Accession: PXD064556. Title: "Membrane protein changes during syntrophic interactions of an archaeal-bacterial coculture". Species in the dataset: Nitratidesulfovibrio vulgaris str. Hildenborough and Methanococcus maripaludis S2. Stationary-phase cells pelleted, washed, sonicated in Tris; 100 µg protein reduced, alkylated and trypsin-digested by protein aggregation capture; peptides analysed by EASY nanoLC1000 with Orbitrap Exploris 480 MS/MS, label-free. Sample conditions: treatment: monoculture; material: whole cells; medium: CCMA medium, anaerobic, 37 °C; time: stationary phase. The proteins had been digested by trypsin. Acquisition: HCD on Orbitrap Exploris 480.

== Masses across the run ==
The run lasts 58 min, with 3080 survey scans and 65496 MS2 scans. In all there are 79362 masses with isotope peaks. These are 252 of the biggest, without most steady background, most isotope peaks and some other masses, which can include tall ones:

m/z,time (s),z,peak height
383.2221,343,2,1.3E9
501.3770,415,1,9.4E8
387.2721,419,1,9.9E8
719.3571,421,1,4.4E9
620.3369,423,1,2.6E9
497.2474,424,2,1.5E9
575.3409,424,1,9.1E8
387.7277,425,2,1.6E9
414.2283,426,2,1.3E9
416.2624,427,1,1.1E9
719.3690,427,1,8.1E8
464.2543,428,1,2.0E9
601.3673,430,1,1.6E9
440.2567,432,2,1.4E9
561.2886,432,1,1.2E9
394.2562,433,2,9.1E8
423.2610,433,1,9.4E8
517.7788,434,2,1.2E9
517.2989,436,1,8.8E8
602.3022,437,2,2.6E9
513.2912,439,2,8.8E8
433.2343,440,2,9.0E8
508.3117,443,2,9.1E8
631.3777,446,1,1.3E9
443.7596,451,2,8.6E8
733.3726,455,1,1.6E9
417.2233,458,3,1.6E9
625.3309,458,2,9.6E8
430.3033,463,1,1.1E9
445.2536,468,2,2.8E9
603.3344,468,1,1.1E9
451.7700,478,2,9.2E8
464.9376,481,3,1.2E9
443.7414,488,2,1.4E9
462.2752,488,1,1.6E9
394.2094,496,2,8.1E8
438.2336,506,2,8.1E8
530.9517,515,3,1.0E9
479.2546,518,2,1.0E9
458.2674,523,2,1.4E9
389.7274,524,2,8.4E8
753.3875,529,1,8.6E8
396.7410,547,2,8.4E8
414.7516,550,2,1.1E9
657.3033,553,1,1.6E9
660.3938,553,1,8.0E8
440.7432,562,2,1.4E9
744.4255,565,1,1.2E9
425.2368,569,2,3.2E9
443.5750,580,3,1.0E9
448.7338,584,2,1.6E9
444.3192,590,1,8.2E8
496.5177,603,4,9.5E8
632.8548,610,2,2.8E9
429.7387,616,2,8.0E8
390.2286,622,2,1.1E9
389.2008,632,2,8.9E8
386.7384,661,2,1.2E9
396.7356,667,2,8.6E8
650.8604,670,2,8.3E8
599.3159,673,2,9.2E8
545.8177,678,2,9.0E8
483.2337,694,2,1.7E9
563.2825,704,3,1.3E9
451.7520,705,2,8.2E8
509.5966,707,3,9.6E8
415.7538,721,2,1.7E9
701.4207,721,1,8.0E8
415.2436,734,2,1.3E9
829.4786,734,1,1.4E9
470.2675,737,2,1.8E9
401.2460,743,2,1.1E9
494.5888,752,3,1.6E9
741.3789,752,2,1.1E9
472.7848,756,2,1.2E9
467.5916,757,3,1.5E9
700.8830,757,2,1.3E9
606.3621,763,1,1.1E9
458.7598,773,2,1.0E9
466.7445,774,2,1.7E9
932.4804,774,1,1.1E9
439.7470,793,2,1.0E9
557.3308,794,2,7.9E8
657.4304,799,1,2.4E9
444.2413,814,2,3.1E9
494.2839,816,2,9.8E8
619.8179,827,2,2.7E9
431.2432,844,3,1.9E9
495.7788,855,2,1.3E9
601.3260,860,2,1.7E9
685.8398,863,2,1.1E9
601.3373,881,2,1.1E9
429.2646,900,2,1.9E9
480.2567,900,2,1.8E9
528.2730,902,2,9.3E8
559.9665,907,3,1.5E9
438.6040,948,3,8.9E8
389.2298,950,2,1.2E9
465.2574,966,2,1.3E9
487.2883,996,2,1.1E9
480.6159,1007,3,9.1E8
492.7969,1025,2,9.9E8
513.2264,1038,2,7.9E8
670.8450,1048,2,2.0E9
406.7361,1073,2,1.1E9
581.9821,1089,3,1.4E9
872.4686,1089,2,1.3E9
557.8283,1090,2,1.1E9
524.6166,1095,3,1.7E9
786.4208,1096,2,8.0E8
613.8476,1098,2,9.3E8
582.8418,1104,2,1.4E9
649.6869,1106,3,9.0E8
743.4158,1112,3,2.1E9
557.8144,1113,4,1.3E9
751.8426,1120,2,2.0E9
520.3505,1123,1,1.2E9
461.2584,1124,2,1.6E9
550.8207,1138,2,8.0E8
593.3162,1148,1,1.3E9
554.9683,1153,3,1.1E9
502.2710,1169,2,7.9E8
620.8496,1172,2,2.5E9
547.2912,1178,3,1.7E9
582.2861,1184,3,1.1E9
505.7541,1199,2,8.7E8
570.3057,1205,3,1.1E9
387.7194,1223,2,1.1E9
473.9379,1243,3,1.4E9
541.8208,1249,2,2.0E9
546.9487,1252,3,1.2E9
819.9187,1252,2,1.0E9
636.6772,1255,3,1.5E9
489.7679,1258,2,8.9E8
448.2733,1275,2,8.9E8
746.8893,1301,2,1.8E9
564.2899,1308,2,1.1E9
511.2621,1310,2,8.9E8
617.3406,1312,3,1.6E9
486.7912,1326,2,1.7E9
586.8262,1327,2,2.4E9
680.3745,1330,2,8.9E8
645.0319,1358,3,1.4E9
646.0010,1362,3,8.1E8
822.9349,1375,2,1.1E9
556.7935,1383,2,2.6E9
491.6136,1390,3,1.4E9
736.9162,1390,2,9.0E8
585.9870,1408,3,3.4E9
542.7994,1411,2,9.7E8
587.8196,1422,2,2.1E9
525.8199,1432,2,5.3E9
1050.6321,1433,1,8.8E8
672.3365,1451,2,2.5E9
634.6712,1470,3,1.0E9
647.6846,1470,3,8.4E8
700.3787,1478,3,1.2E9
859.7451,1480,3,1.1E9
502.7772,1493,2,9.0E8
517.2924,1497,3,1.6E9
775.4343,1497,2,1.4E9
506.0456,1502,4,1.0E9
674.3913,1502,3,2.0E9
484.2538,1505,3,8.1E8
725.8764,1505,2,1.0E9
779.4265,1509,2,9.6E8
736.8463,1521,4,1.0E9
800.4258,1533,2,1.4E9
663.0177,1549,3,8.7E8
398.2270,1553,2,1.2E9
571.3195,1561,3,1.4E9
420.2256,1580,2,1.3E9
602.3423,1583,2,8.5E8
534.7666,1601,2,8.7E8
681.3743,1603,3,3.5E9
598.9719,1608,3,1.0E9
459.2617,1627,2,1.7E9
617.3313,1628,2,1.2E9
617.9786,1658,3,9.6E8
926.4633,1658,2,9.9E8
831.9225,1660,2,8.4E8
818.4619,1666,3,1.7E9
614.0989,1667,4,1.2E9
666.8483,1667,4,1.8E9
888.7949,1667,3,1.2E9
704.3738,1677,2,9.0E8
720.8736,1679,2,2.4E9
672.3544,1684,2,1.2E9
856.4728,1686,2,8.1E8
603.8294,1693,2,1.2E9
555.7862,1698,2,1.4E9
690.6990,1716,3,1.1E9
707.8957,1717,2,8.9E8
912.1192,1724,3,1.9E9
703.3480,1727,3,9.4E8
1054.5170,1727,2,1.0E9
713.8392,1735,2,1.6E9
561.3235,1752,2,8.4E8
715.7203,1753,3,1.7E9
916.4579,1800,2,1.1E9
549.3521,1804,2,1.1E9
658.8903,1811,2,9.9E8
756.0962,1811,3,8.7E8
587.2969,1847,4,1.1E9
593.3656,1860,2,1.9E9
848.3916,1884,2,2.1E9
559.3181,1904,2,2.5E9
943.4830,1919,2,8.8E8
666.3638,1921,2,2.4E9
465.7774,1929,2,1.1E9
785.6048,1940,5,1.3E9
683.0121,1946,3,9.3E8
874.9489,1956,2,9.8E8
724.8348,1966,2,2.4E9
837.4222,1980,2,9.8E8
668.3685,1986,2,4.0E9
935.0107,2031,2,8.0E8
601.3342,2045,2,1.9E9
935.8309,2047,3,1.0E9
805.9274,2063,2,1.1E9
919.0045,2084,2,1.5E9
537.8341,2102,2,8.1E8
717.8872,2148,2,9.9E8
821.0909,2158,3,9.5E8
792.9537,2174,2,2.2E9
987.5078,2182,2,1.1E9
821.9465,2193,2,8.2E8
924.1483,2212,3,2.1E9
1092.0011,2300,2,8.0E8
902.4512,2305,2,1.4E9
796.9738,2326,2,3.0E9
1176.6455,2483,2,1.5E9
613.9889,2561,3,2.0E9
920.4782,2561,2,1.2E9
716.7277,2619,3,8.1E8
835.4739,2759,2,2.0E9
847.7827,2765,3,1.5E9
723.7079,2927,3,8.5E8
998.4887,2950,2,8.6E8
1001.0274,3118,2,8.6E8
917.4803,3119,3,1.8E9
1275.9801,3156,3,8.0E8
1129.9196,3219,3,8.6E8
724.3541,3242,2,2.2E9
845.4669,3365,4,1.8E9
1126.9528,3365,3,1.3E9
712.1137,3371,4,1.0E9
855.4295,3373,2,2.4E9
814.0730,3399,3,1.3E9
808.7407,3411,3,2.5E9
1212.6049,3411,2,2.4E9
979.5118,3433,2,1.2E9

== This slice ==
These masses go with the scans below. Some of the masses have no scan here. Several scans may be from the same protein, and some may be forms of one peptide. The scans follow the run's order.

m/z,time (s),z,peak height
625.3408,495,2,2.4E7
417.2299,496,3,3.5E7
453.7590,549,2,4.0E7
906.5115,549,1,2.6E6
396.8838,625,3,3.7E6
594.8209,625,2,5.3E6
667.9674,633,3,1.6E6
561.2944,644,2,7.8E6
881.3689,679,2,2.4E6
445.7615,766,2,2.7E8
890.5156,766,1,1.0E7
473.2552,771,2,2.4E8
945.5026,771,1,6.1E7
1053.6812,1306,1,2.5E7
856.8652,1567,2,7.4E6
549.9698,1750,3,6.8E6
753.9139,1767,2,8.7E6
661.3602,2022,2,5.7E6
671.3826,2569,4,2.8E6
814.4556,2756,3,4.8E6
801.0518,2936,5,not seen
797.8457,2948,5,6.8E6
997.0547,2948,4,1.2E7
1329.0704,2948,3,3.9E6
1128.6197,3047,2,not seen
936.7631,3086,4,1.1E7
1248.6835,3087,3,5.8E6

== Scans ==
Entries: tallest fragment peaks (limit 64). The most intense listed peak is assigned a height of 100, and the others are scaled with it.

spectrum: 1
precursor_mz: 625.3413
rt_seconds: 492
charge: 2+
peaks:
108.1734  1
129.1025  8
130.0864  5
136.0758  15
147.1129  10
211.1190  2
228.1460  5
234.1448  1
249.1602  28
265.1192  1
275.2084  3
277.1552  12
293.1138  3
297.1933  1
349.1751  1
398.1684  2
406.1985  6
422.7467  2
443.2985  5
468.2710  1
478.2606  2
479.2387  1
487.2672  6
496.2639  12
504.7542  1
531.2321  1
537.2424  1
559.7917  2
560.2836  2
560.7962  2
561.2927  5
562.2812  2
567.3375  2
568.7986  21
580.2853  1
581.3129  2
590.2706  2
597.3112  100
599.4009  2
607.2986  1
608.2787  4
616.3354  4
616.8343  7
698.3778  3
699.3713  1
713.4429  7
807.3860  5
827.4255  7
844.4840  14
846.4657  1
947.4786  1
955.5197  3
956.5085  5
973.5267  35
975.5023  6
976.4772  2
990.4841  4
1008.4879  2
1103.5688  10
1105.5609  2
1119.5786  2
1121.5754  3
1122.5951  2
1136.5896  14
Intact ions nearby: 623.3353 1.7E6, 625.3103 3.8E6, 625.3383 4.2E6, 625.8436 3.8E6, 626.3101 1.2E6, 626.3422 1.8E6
Peptide matches:
1) IYEMNRPAKK, 99%
Source protein: DNA-binding protein MMP0157 (MMP0157, Q6M0W1)
Annotation: y8 (973.53), a2 (249.16), y9^2+ (568.80), imm Y (136.08), y7 (844.48), y9 (1136.59), b2 (277.16), b9 (1103.57), y1 (147.11), y1-18 (129.10), y6 (713.44), y8^2+ (487.27), b3 (406.20), y1-17 (130.09), y8-17 (956.51), y4 (443.30), b6 (807.39), parent-18^2+ (616.34), int YE (293.11), y8-18 (955.52), y2 (275.21), y9-17^2+ (560.28), y8-18^2+ (478.26), y5 (599.40), y7^2+ (422.75), y9-18^2+ (559.79), int YE-28 (265.12), b4 (537.24), int PAK (297.19), b8-18^2+ (479.24), int EMNR (531.23)

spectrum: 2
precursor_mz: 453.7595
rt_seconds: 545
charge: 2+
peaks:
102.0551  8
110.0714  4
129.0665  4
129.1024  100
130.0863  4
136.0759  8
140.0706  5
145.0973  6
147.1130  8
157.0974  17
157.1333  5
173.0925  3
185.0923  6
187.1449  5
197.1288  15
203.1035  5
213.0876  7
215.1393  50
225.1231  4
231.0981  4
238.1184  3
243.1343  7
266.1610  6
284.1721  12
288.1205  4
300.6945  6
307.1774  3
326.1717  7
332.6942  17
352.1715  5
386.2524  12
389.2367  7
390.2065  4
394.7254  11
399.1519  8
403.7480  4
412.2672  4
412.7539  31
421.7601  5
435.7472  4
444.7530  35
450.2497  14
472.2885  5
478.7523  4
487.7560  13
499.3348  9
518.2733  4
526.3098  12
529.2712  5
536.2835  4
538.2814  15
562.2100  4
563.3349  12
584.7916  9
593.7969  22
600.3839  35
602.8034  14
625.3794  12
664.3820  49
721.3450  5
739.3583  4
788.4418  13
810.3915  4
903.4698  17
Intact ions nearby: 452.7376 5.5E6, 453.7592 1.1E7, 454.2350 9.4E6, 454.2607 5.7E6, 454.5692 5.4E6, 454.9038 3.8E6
Peptide matches:
1) EITIM(ox)RK, 99%
Source protein: DNA-binding protein MMP0157 (MMP0157, Q6M0W1)
Annotation: y1-18 (129.10), a2 (215.14), y5 (664.38), y5-64 (600.38), parent-18^2+ (444.75), y5^2+ (332.69), y3 (450.25), y3-64 (386.25), y4 (563.33), y4-64 (499.33), y1 (147.11), a1 (102.06), y6^2+ (389.24), b3-18 (326.17), b2 (243.13), y5-64^2+ (300.69), parent-64^2+ (421.76), y1-17 (130.09), int TIM(ox)R (518.27), b2-18 (225.12)
Probable second peptide in the scan: GVETADYVNKHK, 3+, precursor 454.24. Ions: b2 (157.10), y2 (284.17), y3 (412.27), y4 (526.31), y5 (625.38), y6 (788.44), y7 (903.47)

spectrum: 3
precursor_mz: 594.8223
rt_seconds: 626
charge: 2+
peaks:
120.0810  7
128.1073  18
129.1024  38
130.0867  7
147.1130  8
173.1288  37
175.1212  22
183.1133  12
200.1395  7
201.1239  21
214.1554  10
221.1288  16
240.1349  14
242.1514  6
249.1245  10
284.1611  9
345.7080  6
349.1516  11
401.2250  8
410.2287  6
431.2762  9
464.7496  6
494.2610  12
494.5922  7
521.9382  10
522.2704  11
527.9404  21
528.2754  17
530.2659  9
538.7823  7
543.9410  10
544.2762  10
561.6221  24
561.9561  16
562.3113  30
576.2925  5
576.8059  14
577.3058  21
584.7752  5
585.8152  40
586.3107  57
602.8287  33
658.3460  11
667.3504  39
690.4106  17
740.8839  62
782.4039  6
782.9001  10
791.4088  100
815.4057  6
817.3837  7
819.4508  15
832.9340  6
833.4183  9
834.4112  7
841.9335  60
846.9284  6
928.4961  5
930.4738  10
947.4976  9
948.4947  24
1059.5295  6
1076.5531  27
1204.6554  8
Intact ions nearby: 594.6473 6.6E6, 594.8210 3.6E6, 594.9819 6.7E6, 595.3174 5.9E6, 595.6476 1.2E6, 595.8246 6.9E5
Peptide matches:
1) QILSEEARSR, 90%
Source protein: DNA-binding protein MMP0157 (MMP0157, Q6M0W1)
Annotation: parent-17^2+ (586.31), parent-18^2+ (585.82), y1 (175.12), y9-17^2+ (522.27), a2 (214.16), y8-17 (930.47), y8 (947.50), y3-17 (401.23), y7-17 (817.38), y7 (834.41), b2 (242.15)
Probable second peptide in the scan: VTTFEKQEEKMQKR, 3+, precursor 594.65. Ions: b2 (201.12), y4 (562.31), y5 (690.41), y6 (819.45), y7 (948.49), y8 (1076.55)

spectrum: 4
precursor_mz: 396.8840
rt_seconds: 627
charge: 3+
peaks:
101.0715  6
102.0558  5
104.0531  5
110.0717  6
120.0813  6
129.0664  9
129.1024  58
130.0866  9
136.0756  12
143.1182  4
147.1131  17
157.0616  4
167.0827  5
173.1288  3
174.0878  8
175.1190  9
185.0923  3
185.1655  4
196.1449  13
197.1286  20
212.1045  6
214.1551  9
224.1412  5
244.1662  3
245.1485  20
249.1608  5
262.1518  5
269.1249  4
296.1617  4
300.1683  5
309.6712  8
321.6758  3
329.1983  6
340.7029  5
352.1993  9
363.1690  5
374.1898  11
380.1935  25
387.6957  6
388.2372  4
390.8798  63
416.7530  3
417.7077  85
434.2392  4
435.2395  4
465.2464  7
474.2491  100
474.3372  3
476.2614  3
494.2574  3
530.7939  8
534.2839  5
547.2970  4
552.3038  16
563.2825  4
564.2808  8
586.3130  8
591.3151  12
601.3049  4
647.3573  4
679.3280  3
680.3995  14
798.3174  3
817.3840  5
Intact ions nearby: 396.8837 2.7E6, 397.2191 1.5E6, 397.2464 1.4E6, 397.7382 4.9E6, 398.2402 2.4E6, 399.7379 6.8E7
Peptide matches:
1) QILSEEARSR, 99%
Source protein: DNA-binding protein MMP0157 (MMP0157, Q6M0W1)
Annotation: y8^2+ (474.25), y7^2+ (417.71), parent-18^3+ (390.88), y4^2+ (245.15), y6^2+ (374.19), a2 (214.16), y1 (175.12), y5^2+ (309.67), y9^2+ (530.79), y8-18^2+ (465.25), a1 (101.07), b2-18 (224.14), y2 (262.15), imm E (102.06), y7-17 (817.38), y5-17 (601.30)

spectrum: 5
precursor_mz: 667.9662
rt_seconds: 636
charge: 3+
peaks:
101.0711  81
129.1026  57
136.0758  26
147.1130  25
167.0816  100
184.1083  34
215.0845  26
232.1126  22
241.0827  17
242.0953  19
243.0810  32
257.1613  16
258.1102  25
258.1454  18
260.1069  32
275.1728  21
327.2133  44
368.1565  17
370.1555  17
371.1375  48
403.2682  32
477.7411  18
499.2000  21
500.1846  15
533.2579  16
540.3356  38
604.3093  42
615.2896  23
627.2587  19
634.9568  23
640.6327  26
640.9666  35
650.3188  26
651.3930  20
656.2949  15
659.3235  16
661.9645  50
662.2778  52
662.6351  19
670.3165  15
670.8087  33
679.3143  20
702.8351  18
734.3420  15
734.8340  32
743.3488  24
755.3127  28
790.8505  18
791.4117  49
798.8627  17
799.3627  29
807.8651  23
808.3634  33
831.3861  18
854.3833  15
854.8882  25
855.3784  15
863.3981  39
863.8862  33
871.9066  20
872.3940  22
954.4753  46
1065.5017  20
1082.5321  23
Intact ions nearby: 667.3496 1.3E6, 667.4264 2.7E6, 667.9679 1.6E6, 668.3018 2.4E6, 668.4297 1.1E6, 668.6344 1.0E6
Peptide matches:
1) QMQEQQM(ox)QYEMQKQK, 99%
Source protein: DNA-binding protein MMP0157 (MMP0157, Q6M0W1)
Annotation: a1 (101.07), y1-18 (129.10), parent-18^3+ (661.96), y6 (791.41), b3-17 (371.14), y7 (954.48), y10-17^2+ (670.81), y12^2+ 13C (808.36), y11-17^2+ (734.83), b2 (260.11), b2-17 (243.08), y3 (403.27), y12-17^2+ (799.36), b6-18 (755.31), imm Y (136.08), y1 (147.11), int QE (258.11), y11^2+ (743.35), y8 (1082.53), y9^2+ (615.29), y12^2+ (807.87), a2 (232.11), y2 (275.17), b4-18 (499.20), y8-17 (1065.50), y13^2+ (871.91), y10^2+ (679.31), b2-18 (242.10), b5-18 (627.26), y7^2+ (477.74), y2-17 (258.15), y12-18^2+ (798.86), b3-18 (370.16), y2-18 (257.16), y8-17^2+ (533.26), y11-18^2+ (734.34), b4-17 (500.18), y10-18^2+ (670.32)

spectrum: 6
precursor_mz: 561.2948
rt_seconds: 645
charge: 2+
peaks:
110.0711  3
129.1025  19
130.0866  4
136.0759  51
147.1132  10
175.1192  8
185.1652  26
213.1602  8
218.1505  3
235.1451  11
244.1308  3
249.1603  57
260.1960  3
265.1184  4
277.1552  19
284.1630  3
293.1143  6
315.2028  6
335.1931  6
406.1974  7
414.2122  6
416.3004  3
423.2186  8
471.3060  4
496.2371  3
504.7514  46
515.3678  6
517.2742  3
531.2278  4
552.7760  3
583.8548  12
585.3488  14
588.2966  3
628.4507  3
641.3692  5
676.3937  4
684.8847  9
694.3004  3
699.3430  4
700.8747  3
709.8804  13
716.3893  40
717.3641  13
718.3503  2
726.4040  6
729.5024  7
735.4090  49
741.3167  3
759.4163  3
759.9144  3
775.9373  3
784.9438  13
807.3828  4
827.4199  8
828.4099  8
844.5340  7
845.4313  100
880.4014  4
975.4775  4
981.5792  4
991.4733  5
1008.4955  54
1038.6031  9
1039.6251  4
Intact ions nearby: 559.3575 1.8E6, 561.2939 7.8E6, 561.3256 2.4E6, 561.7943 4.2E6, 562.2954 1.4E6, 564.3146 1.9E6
Compared with scan 1, the neutral mass is about 128.09 Da lighter. Shared peaks include scan 1's b2, b3, b6 and y1. Shifted by that mass: scan 1's b9 to 975.48 (b8 here), y4 to 315.20 (y3 here), y5 to 471.31 (y4 here), y6 to 585.35 (y5 here), y7 to 716.39 (y6 here).
Peptide matches:
1) IYEMNRPAK, 99%
Source protein: DNA-binding protein MMP0157 (MMP0157, Q6M0W1)
Annotation: y7 (845.43), a2 (249.16), y8 (1008.50), imm Y (136.08), y8^2+ (504.75), y6 (716.39), b2 (277.16), y1-18 (129.10), y5 (585.35), y1 (147.11), y7^2+ (423.22), y7-17 (828.41), y7-18 (827.42), b3 (406.20), y7-18^2+ (414.21), y3 (315.20), int YE (293.11), y8-17 (991.47), b8 (975.48), int YE-28 (265.12), y1-17 (130.09), b6 (807.38), y4 (471.31), parent-17^2+ (552.78), y8-17^2+ (496.24), y2 (218.15)

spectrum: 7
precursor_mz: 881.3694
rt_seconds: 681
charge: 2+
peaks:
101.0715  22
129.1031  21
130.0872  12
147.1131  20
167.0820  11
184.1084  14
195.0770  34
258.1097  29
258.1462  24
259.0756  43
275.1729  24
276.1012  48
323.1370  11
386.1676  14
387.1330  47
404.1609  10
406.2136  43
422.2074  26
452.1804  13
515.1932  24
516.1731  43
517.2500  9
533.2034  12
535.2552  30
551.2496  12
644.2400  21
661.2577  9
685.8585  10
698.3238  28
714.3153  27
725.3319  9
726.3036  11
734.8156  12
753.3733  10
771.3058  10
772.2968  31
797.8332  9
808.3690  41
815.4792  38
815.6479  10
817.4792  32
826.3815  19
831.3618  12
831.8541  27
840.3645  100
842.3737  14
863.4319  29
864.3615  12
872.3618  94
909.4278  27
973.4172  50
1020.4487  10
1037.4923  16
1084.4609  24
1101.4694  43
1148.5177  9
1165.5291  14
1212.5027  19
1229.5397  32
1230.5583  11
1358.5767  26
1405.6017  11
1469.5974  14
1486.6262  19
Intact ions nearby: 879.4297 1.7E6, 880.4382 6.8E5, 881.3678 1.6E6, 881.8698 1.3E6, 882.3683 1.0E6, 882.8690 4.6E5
Peptide matches:
1) QM(ox)QEQQM(ox)QYEMQK, 85%
2) QM(ox)QEQQMQYEM(ox)QK, 15%
The fragments leave the site open.
Source protein: DNA-binding protein MMP0157 (MMP0157, Q6M0W1)
Annotation for the leading candidate: parent-18^2+ (872.36), y7 (973.42), b2 (276.10), b3-17 (387.13), y3 (406.21), b2-17 (259.08), y8 (1101.47), b4-17 (516.17), y6-18 (808.37), y9 (1229.54), b6-17 (772.30), y4 (535.26), int QE (258.11), y5 (698.32), y10 (1358.58), y2 (275.17), y8-17 (1084.46), b4-18 (515.19), y2-17 (258.15), a1 (101.07), y1-18 (129.10), b5-17 (644.24), y1 (147.11), y9-17 (1212.50), y11 (1486.63), y6 (826.38), y9-64 (1165.53), int QEQ (386.17), y11-17 (1469.60), y8^2+ (551.25), b4 (533.20), y1-17 (130.09), y11-18^2+ (734.82), b3 (404.16), b6-18 (771.31), y4-18 (517.25), b5 (661.26)

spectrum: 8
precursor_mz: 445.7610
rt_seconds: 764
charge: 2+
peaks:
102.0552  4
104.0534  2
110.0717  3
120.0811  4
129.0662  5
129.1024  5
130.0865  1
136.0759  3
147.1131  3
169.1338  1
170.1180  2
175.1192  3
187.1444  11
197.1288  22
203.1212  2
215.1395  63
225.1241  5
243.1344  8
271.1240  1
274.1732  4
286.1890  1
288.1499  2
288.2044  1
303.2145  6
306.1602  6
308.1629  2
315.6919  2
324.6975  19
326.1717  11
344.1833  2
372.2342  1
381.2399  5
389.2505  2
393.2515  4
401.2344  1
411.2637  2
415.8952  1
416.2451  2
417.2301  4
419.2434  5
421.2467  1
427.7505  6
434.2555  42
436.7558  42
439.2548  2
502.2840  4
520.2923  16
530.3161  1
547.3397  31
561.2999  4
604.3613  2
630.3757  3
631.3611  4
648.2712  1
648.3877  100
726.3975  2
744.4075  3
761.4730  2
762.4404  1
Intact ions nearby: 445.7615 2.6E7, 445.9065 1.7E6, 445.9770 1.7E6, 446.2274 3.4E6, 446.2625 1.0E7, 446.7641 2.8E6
Against scan 2, this peptide measures about 16.00 Da lighter. Shared peaks include that scan's b2 and y1. Shifted by that mass, divided by the ion's charge: scan 2's y3 to 434.26, y4 to 547.34, y5 to 648.39, y5^2+ to 324.70, y6^2+ to 381.24.
Peptide matches:
1) EITIMRK, 99%
Source protein: DNA-binding protein MMP0157 (MMP0157, Q6M0W1)
Annotation: y5 (648.39), a2 (215.14), y3 (434.26), parent-18^2+ (436.76), y4 (547.34), y5^2+ (324.70), b3-18 (326.17), b2 (243.13), y2 (303.21), b2-18 (225.12), y1-18 (129.10), y6^2+ (381.24), y5-17 (631.36), y4^2+ (274.17), int TIMR (502.28), a1 (102.06), y3-17 (417.23), b6 (744.41), y1 (147.11), y5-18 (630.38), y6 (761.47), b6-18 (726.40), y5-18^2+ (315.69), b3 (344.18), imm M (104.05), y3-18 (416.25), b4-18 (439.25), int MR (288.15), y2-17 (286.19), y4-17 (530.32), y1-17 (130.09), int IMR (401.23), y6-18^2+ (372.23)

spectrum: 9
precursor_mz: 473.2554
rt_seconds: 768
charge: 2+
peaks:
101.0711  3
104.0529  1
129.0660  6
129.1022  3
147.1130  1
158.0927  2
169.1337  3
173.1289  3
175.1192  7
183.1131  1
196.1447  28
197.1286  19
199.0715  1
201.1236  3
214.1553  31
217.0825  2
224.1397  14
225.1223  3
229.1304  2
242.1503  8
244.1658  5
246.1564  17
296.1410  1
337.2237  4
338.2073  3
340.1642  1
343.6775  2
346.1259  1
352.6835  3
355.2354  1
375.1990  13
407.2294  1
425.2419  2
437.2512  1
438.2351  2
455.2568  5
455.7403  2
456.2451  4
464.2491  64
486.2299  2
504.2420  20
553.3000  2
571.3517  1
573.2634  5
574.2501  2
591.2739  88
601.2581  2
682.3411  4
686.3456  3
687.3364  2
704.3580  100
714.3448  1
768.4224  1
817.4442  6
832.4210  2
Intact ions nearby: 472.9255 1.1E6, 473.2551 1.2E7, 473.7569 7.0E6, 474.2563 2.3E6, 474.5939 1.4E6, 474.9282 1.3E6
Against scan 3, this peptide measures about 243.13 Da lighter. Recurring here: that scan's b2 and y1. Moved by the same mass: scan 3's y7 to 591.27 (y5 here), y8 to 704.36 (y6 here).
Peptide matches:
1) QILSEEAR, 99%
Source protein: DNA-binding protein MMP0157 (MMP0157, Q6M0W1)
Annotation: y6 (704.36), y5 (591.27), parent-18^2+ (464.25), a2 (214.16), y4 (504.24), y2 (246.16), b2-18 (224.14), y3 (375.20), b2 (242.15), y1 (175.12), y7 (817.44), y5-18 (573.26), b3-18 (337.22), b6-18 (682.34), y6-18 (686.35), a1 (101.07), b3-17 (338.21), int LS (201.12), int LS-28 (173.13), y6^2+ (352.68), b2-17 (225.12), b4-17 (425.24), y6-17 (687.34), int SE (217.08), y4-18 (486.23), b5-18 (553.30), y2-17 (229.13), y5-17 (574.25), y1-17 (158.09), y6-18^2+ (343.68), int SEE (346.13), b3 (355.24), y5^2+ (296.14), int SE-18 (199.07), int LS-18 (183.11)

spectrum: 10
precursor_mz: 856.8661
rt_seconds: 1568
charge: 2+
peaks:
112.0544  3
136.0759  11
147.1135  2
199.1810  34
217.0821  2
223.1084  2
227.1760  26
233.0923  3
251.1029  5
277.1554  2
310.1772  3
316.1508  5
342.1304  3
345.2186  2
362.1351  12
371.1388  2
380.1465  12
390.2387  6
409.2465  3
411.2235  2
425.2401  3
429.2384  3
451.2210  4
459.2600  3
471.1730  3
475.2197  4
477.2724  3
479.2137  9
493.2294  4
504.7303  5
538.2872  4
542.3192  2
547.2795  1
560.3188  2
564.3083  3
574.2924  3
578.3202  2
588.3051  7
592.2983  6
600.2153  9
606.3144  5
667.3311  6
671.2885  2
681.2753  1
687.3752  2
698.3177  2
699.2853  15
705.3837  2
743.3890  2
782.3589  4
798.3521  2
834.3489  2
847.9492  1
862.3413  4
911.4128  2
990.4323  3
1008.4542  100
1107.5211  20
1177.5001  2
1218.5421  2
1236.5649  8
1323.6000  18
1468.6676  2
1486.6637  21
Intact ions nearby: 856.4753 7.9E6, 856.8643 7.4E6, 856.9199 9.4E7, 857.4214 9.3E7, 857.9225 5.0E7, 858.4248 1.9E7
Peptide matches:
1) (pyro)-QMQEQQMQYEMQK, 90%
Source protein: DNA-binding protein MMP0157 (MMP0157, Q6M0W1)
Annotation: imm Y (136.08), y7^2+ (479.21), b3 (371.14), y1 (147.11), y5 (698.32)
Probable second peptide in the scan: IIYSEVPEDEEVYK, 2+, precursor 856.92. Ions: b2 (227.18), y2 (310.18), b3 (390.24), y3 (409.25), b4 (477.27), y4 (538.29), b5 (606.31), y5 (667.33), b6 (705.38), y6 (782.36), y8 (1008.45), y9 (1107.52), y10 (1236.56), y11 (1323.60), y12 (1486.66)

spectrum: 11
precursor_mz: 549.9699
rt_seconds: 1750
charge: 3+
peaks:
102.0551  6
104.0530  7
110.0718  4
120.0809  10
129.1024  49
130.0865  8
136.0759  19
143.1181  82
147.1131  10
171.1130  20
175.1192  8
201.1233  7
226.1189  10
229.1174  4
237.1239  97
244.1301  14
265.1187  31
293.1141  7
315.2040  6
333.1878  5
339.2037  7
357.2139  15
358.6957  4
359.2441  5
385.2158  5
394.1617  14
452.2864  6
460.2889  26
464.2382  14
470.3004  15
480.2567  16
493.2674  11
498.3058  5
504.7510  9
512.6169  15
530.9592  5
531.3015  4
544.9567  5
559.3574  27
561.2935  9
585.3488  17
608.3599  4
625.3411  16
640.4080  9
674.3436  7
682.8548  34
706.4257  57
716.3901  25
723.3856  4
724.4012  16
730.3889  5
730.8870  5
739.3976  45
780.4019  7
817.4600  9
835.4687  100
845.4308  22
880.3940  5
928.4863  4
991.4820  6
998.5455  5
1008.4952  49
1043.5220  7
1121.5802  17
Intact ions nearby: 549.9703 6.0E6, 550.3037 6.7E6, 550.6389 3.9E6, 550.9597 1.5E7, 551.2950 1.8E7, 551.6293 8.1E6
Against scan 6, this peptide measures about 526.31 Da heavier. Recurring here: scan 6's y1, y3, y5, y6, y7, y8 and y8^2+.
Peptide matches:
1) GLLDKIYEMNRPAK, 99%
Source protein: DNA-binding protein MMP0157 (MMP0157, Q6M0W1)
Annotation: a2 (143.12), y8 (1008.50), y1-18 (129.10), y12^2+ (739.40), y11^2+ (682.85), y6 (716.39), y7 (845.43), b2 (171.11), imm Y (136.08), y9 (1121.58), y5 (585.35), y10^2+ (625.34), int LLDK (470.30), int LDK (357.21), y12^3+ (493.27), y1 (147.11), y8^2+ (504.75), y9^2+ (561.29), b6 (640.41), y1-17 (130.09), imm M (104.05), y11-17^2+ (674.34), y2-17 (201.12), y3 (315.20), imm E (102.06), y12-17^2+ (730.89), y13^3+ (530.96), y12-18^2+ (730.39), y6^2+ (358.70)
Probable second peptide in the scan: DLRIPEFGDKFASR, 3+, precursor 550.96. Ions: y1 (175.12), b2 (229.12), y3 (333.19), y4 (480.26), b4 (498.31), b6 (724.40), y7 (780.40), b8 (928.49), b9 (1043.52)

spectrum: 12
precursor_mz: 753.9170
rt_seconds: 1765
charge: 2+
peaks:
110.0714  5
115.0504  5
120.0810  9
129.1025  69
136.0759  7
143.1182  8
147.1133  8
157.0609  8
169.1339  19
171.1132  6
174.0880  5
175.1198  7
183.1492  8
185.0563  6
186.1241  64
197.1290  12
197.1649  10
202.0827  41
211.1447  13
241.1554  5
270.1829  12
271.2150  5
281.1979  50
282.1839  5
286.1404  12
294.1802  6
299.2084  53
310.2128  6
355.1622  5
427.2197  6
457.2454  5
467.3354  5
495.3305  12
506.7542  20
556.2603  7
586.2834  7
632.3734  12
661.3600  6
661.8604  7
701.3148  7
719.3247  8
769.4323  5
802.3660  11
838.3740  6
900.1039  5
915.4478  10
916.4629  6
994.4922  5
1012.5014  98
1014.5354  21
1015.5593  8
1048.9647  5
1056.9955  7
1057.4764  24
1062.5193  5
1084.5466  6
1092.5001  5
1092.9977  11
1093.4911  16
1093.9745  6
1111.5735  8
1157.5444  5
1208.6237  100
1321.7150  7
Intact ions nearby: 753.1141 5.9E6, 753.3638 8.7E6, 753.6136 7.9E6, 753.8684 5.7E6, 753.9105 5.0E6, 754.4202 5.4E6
Peptide matches:
1) GKLPVPLTDEYFK, 99%
Source protein: DNA-binding protein MMP0157 (MMP0157, Q6M0W1)
Annotation: y10 (1208.62), y8 (1012.50), y1-18 (129.10), b2 (186.12), b3 (299.21), b3-18 (281.20), y8^2+ (506.75), int PV-28 (169.13), int LP (211.14), b5 (495.33), int PV (197.13), y6 (802.37), y7 (915.45), imm F (120.08), y9 (1111.57), int PLTDEY (719.32), y1 (147.11), int LP-28 (183.15), y11 (1321.72), y11^2+ 13C (661.86), int PLTDE (556.26), y4 (586.28), imm Y (136.08), y5 (701.31), y2 (294.18), y11^2+ (661.36), int PLTD (427.22), int LPV (310.21), a5 (467.34), b3-17 (282.18), y8-18 (994.49), a3 (271.22), y3 (457.25)

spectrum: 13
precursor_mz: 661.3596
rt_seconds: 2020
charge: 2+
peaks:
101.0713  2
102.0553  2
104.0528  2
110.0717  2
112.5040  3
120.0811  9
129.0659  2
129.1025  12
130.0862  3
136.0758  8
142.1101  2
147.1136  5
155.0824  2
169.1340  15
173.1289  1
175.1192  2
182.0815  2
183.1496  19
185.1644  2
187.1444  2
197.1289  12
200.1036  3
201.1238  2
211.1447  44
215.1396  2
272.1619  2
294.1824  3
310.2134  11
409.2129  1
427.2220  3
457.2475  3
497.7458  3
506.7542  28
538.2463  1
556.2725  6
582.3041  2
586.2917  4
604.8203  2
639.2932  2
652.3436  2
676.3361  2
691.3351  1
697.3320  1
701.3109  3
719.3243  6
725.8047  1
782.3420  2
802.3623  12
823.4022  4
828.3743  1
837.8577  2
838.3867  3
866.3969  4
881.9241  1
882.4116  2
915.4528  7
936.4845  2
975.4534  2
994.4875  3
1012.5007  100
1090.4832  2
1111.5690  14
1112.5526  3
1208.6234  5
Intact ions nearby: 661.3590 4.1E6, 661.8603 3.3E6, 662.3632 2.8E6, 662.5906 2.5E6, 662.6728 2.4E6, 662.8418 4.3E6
Compared with scan 12, this peptide measures about 185.11 Da lighter. The peaks in common include that scan's y4, y5, y6, y7, y8, y8^2+, y9 and y10. Moved by the same mass: scan 12's b5 to 310.21 (b3 here).
Peptide matches:
1) LPVPLTDEYFK, 99%
Source protein: DNA-binding protein MMP0157 (MMP0157, Q6M0W1)
Annotation: y8 (1012.50), b2 (211.14), y8^2+ (506.75), a2 (183.15), int PV-28 (169.13), y9 (1111.57), y1-18 (129.10), int PV (197.13), y6 (802.36), b3 (310.21), imm F (120.08), imm Y (136.08), y7 (915.45), int PLTDEY (719.32), y10 (1208.62), y1 (147.11), y4 (586.29), y5 (701.31), y3 (457.25), y2 (294.18), int PLTD (427.22), y8-18^2+ (497.75), y8-18 (994.49), y1-17 (130.09), imm E (102.06), y10^2+ (604.82), int LT-28 (187.14), int LT (215.14)

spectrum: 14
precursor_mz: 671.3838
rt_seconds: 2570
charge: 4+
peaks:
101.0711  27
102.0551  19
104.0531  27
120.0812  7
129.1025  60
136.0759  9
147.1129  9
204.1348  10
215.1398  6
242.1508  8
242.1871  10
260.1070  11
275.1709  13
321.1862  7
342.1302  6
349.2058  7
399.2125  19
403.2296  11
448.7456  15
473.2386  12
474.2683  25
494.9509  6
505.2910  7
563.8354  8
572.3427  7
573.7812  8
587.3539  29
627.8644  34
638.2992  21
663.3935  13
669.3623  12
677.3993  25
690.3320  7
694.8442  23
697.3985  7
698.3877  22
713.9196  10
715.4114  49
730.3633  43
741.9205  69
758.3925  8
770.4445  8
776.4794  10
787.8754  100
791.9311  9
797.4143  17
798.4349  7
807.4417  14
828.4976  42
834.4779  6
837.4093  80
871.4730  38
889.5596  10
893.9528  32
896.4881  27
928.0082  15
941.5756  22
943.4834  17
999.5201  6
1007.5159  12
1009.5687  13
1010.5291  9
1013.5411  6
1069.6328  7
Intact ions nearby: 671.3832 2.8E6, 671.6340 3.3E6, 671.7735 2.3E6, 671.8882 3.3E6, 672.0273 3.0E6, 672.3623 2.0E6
Peptide matches:
1) IKLAKPQFAEQVEMQLIQLAQAGK, 99%
Source protein: DNA-binding protein MMP0157 (MMP0157, Q6M0W1) (or a close relative)
Annotation: b13^2+ (741.92), y1-18 (129.10), y7 (715.41), y8 (828.50), b15^2+ (871.47), b11^2+ (627.86), y6 (587.35), imm Q (101.07), imm M (104.05), b12^2+ (677.40), y5 (474.27), y9 (941.58), y7-17 (698.39), imm E (102.06), b16^2+ (928.01), b14^2+ (807.44), y3 (275.17), int MQ (260.11), y4 (403.23), b2 (242.19), y2 (204.13), y1 (147.11), b10^2+ (563.84), int QL (242.15), y10 (1069.63), b14-18^2+ (798.43), imm F (120.08), b13^3+ (494.95)
Probable second peptide in the scan: TKENPVQVLVDALENSGPREETTR, 4+, precursor 671.35. Ions: b4 (473.24), b6 (669.36), b7 (797.41), b8 (896.49), b9 (1009.57)

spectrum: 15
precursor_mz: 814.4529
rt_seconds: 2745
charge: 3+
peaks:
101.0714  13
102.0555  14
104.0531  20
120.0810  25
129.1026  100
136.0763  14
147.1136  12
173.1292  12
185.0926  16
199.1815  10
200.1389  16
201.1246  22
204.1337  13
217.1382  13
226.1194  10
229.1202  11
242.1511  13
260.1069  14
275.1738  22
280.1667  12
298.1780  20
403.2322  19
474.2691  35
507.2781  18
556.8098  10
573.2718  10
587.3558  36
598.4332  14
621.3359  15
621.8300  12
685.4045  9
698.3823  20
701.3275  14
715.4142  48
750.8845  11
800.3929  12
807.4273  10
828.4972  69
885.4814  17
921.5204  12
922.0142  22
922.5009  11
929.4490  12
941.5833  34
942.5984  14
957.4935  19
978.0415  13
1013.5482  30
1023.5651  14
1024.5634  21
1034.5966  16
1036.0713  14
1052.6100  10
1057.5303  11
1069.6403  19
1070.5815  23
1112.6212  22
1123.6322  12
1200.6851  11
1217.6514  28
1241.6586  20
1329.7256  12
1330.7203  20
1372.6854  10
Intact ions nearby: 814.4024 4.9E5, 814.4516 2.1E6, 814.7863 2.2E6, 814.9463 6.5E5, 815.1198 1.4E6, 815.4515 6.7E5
Compared with scan 14, this peptide measures about 241.17 Da lighter. Recurring here: that scan's y3, y4, y5, y6, y7, y8, y9 and y10. Shifted by that mass, divided by the ion's charge: scan 14's b11^2+ to 507.28 (b9^2+ here), b12^2+ to 556.81 (b10^2+ here), b13^2+ to 621.34 (b11^2+ here), b15^2+ to 750.88 (b13^2+ here), b16^2+ to 807.43 (b14^2+ here).
Peptide matches:
1) LAKPQFAEQVEMQLIQLAQAGK, 99%
Source protein: DNA-binding protein MMP0157 (MMP0157, Q6M0W1) (or a close relative)
Annotation: y1-18 (129.10), y8 (828.50), y7 (715.41), y6 (587.36), y5 (474.27), y9 (941.58), b9 (1013.55), imm F (120.08), y3 (275.17), b10 (1112.62), int VE-28 (201.12), b11 (1241.66), y7-17 (698.38), imm M (104.05), y10 (1069.64), y4 (403.23), b9^2+ (507.28), b8 (885.48), int AK (200.14), b11^2+ (621.34), int PQFAEQ (701.33), int MQ (260.11), imm E (102.06), imm Q (101.07), y2 (204.13), int QL (242.15), y1 (147.11), y12 (1329.73), int VE (229.12), y11 (1200.69), b13^2+ (750.88), int PQFAE (573.27), int PQ (226.12), b14^2+ (807.43), b10^2+ (556.81), y10-17 (1052.61), b6 (685.40)

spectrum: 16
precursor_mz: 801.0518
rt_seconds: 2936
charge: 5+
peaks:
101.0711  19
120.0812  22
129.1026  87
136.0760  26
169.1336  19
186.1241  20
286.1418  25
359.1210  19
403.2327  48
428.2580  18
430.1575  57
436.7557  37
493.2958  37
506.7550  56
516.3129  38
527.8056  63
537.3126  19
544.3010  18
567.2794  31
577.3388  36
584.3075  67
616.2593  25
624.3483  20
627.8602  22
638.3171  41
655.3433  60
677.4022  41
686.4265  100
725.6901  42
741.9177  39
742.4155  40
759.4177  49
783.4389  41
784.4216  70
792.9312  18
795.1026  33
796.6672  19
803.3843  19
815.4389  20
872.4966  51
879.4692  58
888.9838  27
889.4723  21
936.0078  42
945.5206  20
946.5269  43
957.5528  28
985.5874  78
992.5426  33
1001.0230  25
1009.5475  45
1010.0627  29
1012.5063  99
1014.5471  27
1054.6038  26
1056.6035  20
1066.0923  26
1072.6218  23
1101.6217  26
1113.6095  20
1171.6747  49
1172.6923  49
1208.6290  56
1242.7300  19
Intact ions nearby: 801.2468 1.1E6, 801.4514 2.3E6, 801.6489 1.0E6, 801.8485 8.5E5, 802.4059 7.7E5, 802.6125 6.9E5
Relative to scan 14, this peptide measures about 1318.72 Da heavier. The peaks in common include that scan's b11^2+, b12^2+ and b13^2+.
Peptide matches:
1) IKLAKPQFAEQVEM(ox)QLIQLAQAGKLPVPLTDEYFK, 90%
Source protein: DNA-binding protein MMP0157 (MMP0157, Q6M0W1)
Annotation: y8 (1012.51), y1-18 (129.10), b15^2+ (879.47), y10 (1208.63), y8^2+ (506.76), y18^2+ (1009.55), b16^2+ (936.01), b12^2+ (677.40), b19^3+ (742.42), b13^2+ (741.92), b17^2+ (992.54), y16^2+ (888.98), y19^2+ (1066.09), imm Y (136.08), y18-17^2+ (1001.02), imm F (120.08), b11^2+ (627.86), b14^2+ (815.44), y20-18^2+ (1113.61), y17^2+ (945.52), b16^3+ (624.35), imm Q (101.07), b3-18^2+ (169.13)

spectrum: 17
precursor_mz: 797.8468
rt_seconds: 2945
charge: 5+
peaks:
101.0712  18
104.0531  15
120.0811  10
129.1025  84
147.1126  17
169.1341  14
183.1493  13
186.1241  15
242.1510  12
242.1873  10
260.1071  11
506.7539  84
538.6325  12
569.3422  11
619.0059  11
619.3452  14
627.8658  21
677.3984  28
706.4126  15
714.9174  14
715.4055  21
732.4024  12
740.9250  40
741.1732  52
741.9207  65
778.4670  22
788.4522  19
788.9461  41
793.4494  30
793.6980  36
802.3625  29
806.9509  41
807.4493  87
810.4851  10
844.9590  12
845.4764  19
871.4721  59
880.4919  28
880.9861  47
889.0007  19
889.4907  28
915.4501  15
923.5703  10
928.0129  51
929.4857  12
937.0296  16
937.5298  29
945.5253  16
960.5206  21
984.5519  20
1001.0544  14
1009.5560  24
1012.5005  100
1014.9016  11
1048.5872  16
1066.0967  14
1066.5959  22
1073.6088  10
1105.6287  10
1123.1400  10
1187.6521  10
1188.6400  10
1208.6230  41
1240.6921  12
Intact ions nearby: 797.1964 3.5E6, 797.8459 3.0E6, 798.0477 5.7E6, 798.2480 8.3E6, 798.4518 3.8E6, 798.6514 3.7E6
Against scan 16, the neutral mass is about 16.02 Da lighter. Recurring here: scan 16's b12^2+, b13^2+, y8, y8^2+, y10, y17^2+, y18^2+ and y19^2+. Shifted by that mass, divided by the ion's charge: scan 16's b15^2+ to 871.47, b16^2+ to 928.01, b16^3+ to 619.01, b17^2+ to 984.55.
Peptide matches:
1) IKLAKPQFAEQVEMQLIQLAQAGKLPVPLTDEYFK, 90%
Source protein: DNA-binding protein MMP0157 (MMP0157, Q6M0W1)
Annotation: y8 (1012.50), b14^2+ (807.45), y1-18 (129.10), y8^2+ (506.75), b13^2+ (741.92), b15^2+ (871.47), b16^2+ (928.01), y10 (1208.62), y6 (802.36), b12^2+ (677.40), y18^2+ (1009.56), y19^2+ 13C (1066.60), b11^2+ (627.87), b17^2+ (984.55), imm Q (101.07), y1 (147.11), b18^2+ (1048.59), y17^2+ (945.53), imm M (104.05), y7 (915.45), int GK (186.12), b11-17^2+ (619.35), b3-18^2+ (169.13), y19^2+ (1066.10), int QL (242.15), b14^3+ (538.63), y15-17^2+ (844.96), int MQ (260.11), b16^3+ (619.01), b2 (242.19), imm F (120.08)

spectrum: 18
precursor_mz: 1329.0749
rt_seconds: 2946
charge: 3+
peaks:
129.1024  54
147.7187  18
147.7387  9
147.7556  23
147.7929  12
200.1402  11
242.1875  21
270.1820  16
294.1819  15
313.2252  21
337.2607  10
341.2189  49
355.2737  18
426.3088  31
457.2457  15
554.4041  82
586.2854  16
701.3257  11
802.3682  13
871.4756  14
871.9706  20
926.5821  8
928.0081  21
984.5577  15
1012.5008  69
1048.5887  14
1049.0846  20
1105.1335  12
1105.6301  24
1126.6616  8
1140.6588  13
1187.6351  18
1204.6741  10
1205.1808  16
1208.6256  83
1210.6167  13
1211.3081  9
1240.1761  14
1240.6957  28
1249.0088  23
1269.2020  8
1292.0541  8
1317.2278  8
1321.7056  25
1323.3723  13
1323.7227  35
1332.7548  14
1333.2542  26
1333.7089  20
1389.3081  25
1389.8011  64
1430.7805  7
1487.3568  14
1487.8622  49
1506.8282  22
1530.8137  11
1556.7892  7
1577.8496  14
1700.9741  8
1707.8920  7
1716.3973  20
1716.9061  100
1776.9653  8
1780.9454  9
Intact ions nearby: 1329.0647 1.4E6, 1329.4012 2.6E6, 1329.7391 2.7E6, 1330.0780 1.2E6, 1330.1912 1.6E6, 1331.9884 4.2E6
The same neutral mass as scan 17, in a different charge state and at about the same time. Shared peaks include scan 17's b2, b15^2+, b16^2+, b17^2+, b18^2+, y6, y8 and y10.
Peptide matches:
1) IKLAKPQFAEQVEMQLIQLAQAGKLPVPLTDEYFK, 99%
Source protein: DNA-binding protein MMP0157 (MMP0157, Q6M0W1)
Annotation: y10 (1208.63), b5 (554.40), y8 (1012.50), b25^2+ 13C (1389.80), y1-18 (129.10), b24-18^2+ (1323.72), b4 (426.31), b24^2+ 13C (1333.25), b25^2+ (1389.31), y11 (1321.71), b19^2+ 13C (1105.63), y13 (1506.83), b16^2+ (928.01), b2 (242.19), int KLA (313.23), b18^2+ 13C (1049.08), b15^2+ 13C (871.97), y30^2+ (1716.40), b3 (355.27), b21^2+ 13C (1205.18), y4 (586.29), b17^2+ (984.56), y2 (294.18), y3 (457.25), b15^2+ (871.48), b18^2+ (1048.59), y14 (1577.85), b24^2+ (1332.75), b22^2+ (1240.18), b27^2+ (1487.36), b20^2+ (1140.66), parent-17^3+ (1323.37), y6 (802.37), b19^2+ (1105.13), y5 (701.33), int AK (200.14), b21^2+ (1204.67), b3-18 (337.26), y16 (1776.97), b8 (926.58), b10 (1126.66), y30-17^2+ (1707.89)

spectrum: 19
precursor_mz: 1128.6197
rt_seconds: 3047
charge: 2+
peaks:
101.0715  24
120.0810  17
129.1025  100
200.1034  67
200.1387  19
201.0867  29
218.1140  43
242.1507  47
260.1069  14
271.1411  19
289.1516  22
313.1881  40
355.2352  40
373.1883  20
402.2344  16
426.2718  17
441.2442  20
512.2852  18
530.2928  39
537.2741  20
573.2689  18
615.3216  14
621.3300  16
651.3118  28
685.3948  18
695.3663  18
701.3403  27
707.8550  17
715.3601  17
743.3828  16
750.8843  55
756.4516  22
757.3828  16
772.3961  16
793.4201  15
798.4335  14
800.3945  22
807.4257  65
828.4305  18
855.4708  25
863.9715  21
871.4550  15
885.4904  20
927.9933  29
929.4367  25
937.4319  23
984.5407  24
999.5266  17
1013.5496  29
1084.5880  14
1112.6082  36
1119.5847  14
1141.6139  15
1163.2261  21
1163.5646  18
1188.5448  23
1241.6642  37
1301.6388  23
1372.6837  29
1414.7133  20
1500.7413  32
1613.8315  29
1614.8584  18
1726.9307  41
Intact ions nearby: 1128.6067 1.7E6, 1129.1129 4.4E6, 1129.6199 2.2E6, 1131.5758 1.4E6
Relative to scan 15, the neutral mass is about 185.11 Da lighter. Recurring here: scan 15's b6, b8, b9, b10, b11, b11^2+, b13^2+ and b14^2+. Shifted by that mass: scan 15's y4 to 218.11 (y2 here), y5 to 289.15 (y3 here), y6 to 402.23 (y4 here), y7 to 530.29 (y5 here).
Peptide matches:
1) LAKPQFAEQVEMQLIQLAQA, 90%
Source protein: DNA-binding protein MMP0157 (MMP0157, Q6M0W1) (or a close relative)
Annotation: y2-18 (200.10), b14^2+ (807.43), b13^2+ (750.88), int QL (242.15), y2 (218.11), b15 (1726.93), int QLI (355.24), int QLA (313.19), y5 (530.29), b11 (1241.66), b10 (1112.61), b13 (1500.74), b9 (1013.55), b16^2+ (927.99), y2-17 (201.09), b14 (1613.83), b12 (1372.68), b17^2+ (984.54), imm Q (101.07), b7 (756.45), y3 (289.15), b15^2+ (863.97), int QLAQ (441.24), b8 (885.49), int PQF (373.19), int AK (200.14), y3-18 (271.14), b6 (685.39), int PQFAE (573.27), imm F (120.08), int IQLA (426.27), y4 (402.23), b11^2+ (621.33), parent-18^2+ (1119.58), int MQ (260.11)

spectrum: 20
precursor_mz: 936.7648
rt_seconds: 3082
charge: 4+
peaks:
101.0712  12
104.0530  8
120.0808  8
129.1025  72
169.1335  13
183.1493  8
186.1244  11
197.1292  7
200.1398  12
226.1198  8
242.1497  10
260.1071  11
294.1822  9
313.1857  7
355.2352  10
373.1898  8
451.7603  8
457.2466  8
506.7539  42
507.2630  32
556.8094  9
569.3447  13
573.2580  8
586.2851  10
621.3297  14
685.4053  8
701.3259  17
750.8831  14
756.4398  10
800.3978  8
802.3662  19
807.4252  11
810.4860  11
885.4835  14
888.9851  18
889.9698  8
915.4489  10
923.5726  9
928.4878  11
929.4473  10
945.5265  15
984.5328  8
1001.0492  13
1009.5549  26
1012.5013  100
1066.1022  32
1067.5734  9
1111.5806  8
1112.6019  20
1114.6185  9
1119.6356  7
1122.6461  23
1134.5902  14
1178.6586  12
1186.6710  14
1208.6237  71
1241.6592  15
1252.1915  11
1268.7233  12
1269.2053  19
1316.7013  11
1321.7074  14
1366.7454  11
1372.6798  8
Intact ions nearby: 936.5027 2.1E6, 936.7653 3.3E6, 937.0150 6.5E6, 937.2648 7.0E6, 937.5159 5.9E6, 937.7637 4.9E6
Compared with scan 17, the neutral mass is about 241.17 Da lighter. Shared peaks include scan 17's y6, y7, y8, y8^2+, y10, y17^2+, y18^2+ and y19^2+. Shifted by that mass, divided by the ion's charge: scan 17's b12^2+ to 556.81 (b10^2+ here), b13^2+ to 621.33 (b11^2+ here), b15^2+ to 750.88 (b13^2+ here), b16^2+ to 807.43 (b14^2+ here).
Peptide matches:
1) LAKPQFAEQVEMQLIQLAQAGKLPVPLTDEYFK, 99%
Source protein: DNA-binding protein MMP0157 (MMP0157, Q6M0W1)
Annotation: y8 (1012.50), y1-18 (129.10), y10 (1208.62), y8^2+ (506.75), y19^2+ (1066.10), y18^2+ (1009.55), y20^2+ (1122.65), b10 (1112.60), y6 (802.37), y16^2+ (888.99), y5 (701.33), b11 (1241.66), y17^2+ (945.53), b11^2+ (621.33), b8 (885.48), b13^2+ (750.88), y11 (1321.71), y21^2+ (1186.67), y18-17^2+ (1001.05), int AK (200.14), b23^2+ (1268.72), imm Q (101.07), b14^2+ (807.43), y22^2+ (1252.19), int GK (186.12), y23^2+ (1316.70), int MQ (260.11), y7 (915.45), b7 (756.44), y4 (586.29), int QLI (355.24), int QL (242.15), b10^2+ (556.81), y2 (294.18), b12 (1372.68), y3 (457.25), imm M (104.05), y9 (1111.58), int PQF (373.19), imm F (120.08), b17^2+ (984.53), int PQ (226.12), b6 (685.41), int QLA (313.19), b4-17^2+ (197.13)

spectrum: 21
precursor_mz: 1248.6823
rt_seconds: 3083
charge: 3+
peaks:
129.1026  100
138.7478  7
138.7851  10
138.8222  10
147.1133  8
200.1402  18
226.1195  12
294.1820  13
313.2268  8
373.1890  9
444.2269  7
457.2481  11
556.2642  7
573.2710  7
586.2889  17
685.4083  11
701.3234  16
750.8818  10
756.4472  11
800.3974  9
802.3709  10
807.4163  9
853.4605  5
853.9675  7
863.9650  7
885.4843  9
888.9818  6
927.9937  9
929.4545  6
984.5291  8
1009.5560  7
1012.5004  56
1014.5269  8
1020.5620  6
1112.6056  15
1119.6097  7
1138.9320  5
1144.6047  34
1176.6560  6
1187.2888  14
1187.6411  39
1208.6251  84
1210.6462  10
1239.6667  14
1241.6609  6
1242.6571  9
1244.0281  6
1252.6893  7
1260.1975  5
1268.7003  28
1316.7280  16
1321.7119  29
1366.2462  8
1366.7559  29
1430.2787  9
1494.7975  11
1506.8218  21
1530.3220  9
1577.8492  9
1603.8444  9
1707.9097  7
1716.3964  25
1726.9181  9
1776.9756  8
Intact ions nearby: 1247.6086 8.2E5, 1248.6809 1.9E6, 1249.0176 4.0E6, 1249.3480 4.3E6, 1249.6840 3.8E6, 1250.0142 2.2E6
Same neutral mass as scan 20, at another charge and at about the same time. Shared peaks include that scan's y5, y6, y8, y10, y11, y16^2+, y18^2+ and y23^2+.
Peptide matches:
1) LAKPQFAEQVEMQLIQLAQAGKLPVPLTDEYFK, 99%
Source protein: DNA-binding protein MMP0157 (MMP0157, Q6M0W1)
Annotation: y1-18 (129.10), y10 (1208.63), y8 (1012.50), y30^3+ (1144.60), b25^2+ (1366.76), y11 (1321.71), b23^2+ (1268.70), y30^2+ (1716.40), y13 (1506.82), int AK (200.14), y4 (586.29), y5 (701.32), y23^2+ (1316.73), b10 (1112.61), y2 (294.18), int PQ (226.12), b6 (685.41), b7 (756.45), y26^2+ (1494.80), y3 (457.25), b13^2+ (750.88), y6 (802.37), y14 (1577.85), parent-18^3+ (1242.66), int PQF (373.19), y27^2+ (1530.32), b8 (885.48), b16^2+ (927.99), b15 (1726.92), b14^2+ (807.42), y25^2+ (1430.28), y28^2+ (1603.84), y16 (1776.98), b17^2+ (984.53), b3 (313.23), y1 (147.11), y24^2+ (1366.25), b20^2+ (1119.61), int PQFA (444.23), b15^2+ (863.97), int PQFAE (573.27), y15^2+ 13C (853.97), y18^2+ (1009.56), y30-17^2+ (1707.91), int PLTDE (556.26), b11 (1241.66), y16^2+ (888.98), b23-17^2+ (1260.20), y15^2+ (853.46)

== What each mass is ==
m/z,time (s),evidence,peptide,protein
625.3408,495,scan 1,IYEMNRPAKK,MMP0157
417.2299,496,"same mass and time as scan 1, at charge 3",IYEMNRPAKK,MMP0157
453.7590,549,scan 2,EITIM(ox)RK,MMP0157
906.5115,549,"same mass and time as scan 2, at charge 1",EITIM(ox)RK,MMP0157
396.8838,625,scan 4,QILSEEARSR,MMP0157
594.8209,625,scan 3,QILSEEARSR,MMP0157
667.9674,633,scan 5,QMQEQQM(ox)QYEMQKQK,MMP0157
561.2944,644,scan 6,IYEMNRPAK,MMP0157
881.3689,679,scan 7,QM(ox)QEQQM(ox)QYEMQK (site uncertain),MMP0157
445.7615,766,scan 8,EITIMRK,MMP0157
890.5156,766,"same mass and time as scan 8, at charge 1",EITIMRK,MMP0157
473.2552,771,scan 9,QILSEEAR,MMP0157
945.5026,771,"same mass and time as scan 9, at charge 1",QILSEEAR,MMP0157
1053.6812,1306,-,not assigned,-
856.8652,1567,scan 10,(pyro)-QMQEQQMQYEMQK,MMP0157
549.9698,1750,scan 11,GLLDKIYEMNRPAK,MMP0157
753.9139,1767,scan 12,GKLPVPLTDEYFK,MMP0157
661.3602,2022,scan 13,LPVPLTDEYFK,MMP0157
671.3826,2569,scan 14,IKLAKPQFAEQVEMQLIQLAQAGK,MMP0157 (or a close relative)
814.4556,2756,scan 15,LAKPQFAEQVEMQLIQLAQAGK,MMP0157 (or a close relative)
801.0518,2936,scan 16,IKLAKPQFAEQVEM(ox)QLIQLAQAGKLPVPLTDEYFK,MMP0157
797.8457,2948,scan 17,IKLAKPQFAEQVEMQLIQLAQAGKLPVPLTDEYFK,MMP0157
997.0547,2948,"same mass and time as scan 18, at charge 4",IKLAKPQFAEQVEMQLIQLAQAGKLPVPLTDEYFK,MMP0157
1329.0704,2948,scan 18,IKLAKPQFAEQVEMQLIQLAQAGKLPVPLTDEYFK,MMP0157
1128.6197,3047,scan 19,LAKPQFAEQVEMQLIQLAQA,MMP0157 (or a close relative)
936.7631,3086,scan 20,LAKPQFAEQVEMQLIQLAQAGKLPVPLTDEYFK,MMP0157
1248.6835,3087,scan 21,LAKPQFAEQVEMQLIQLAQAGKLPVPLTDEYFK,MMP0157

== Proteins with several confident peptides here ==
- Scans 1, 2, 3, 4, 5, 6, 7, 8, 9, 10, 11, 12, 13, 14, 15, 16, 17, 18, 19, 20 and 21: 15 peptides of DNA-binding protein MMP0157 (MMP0157, Q6M0W1). These scans cover residues 32-46, 50-59 and 63-119 of its 119 residues. 3 of the peptides could also come from a close relative.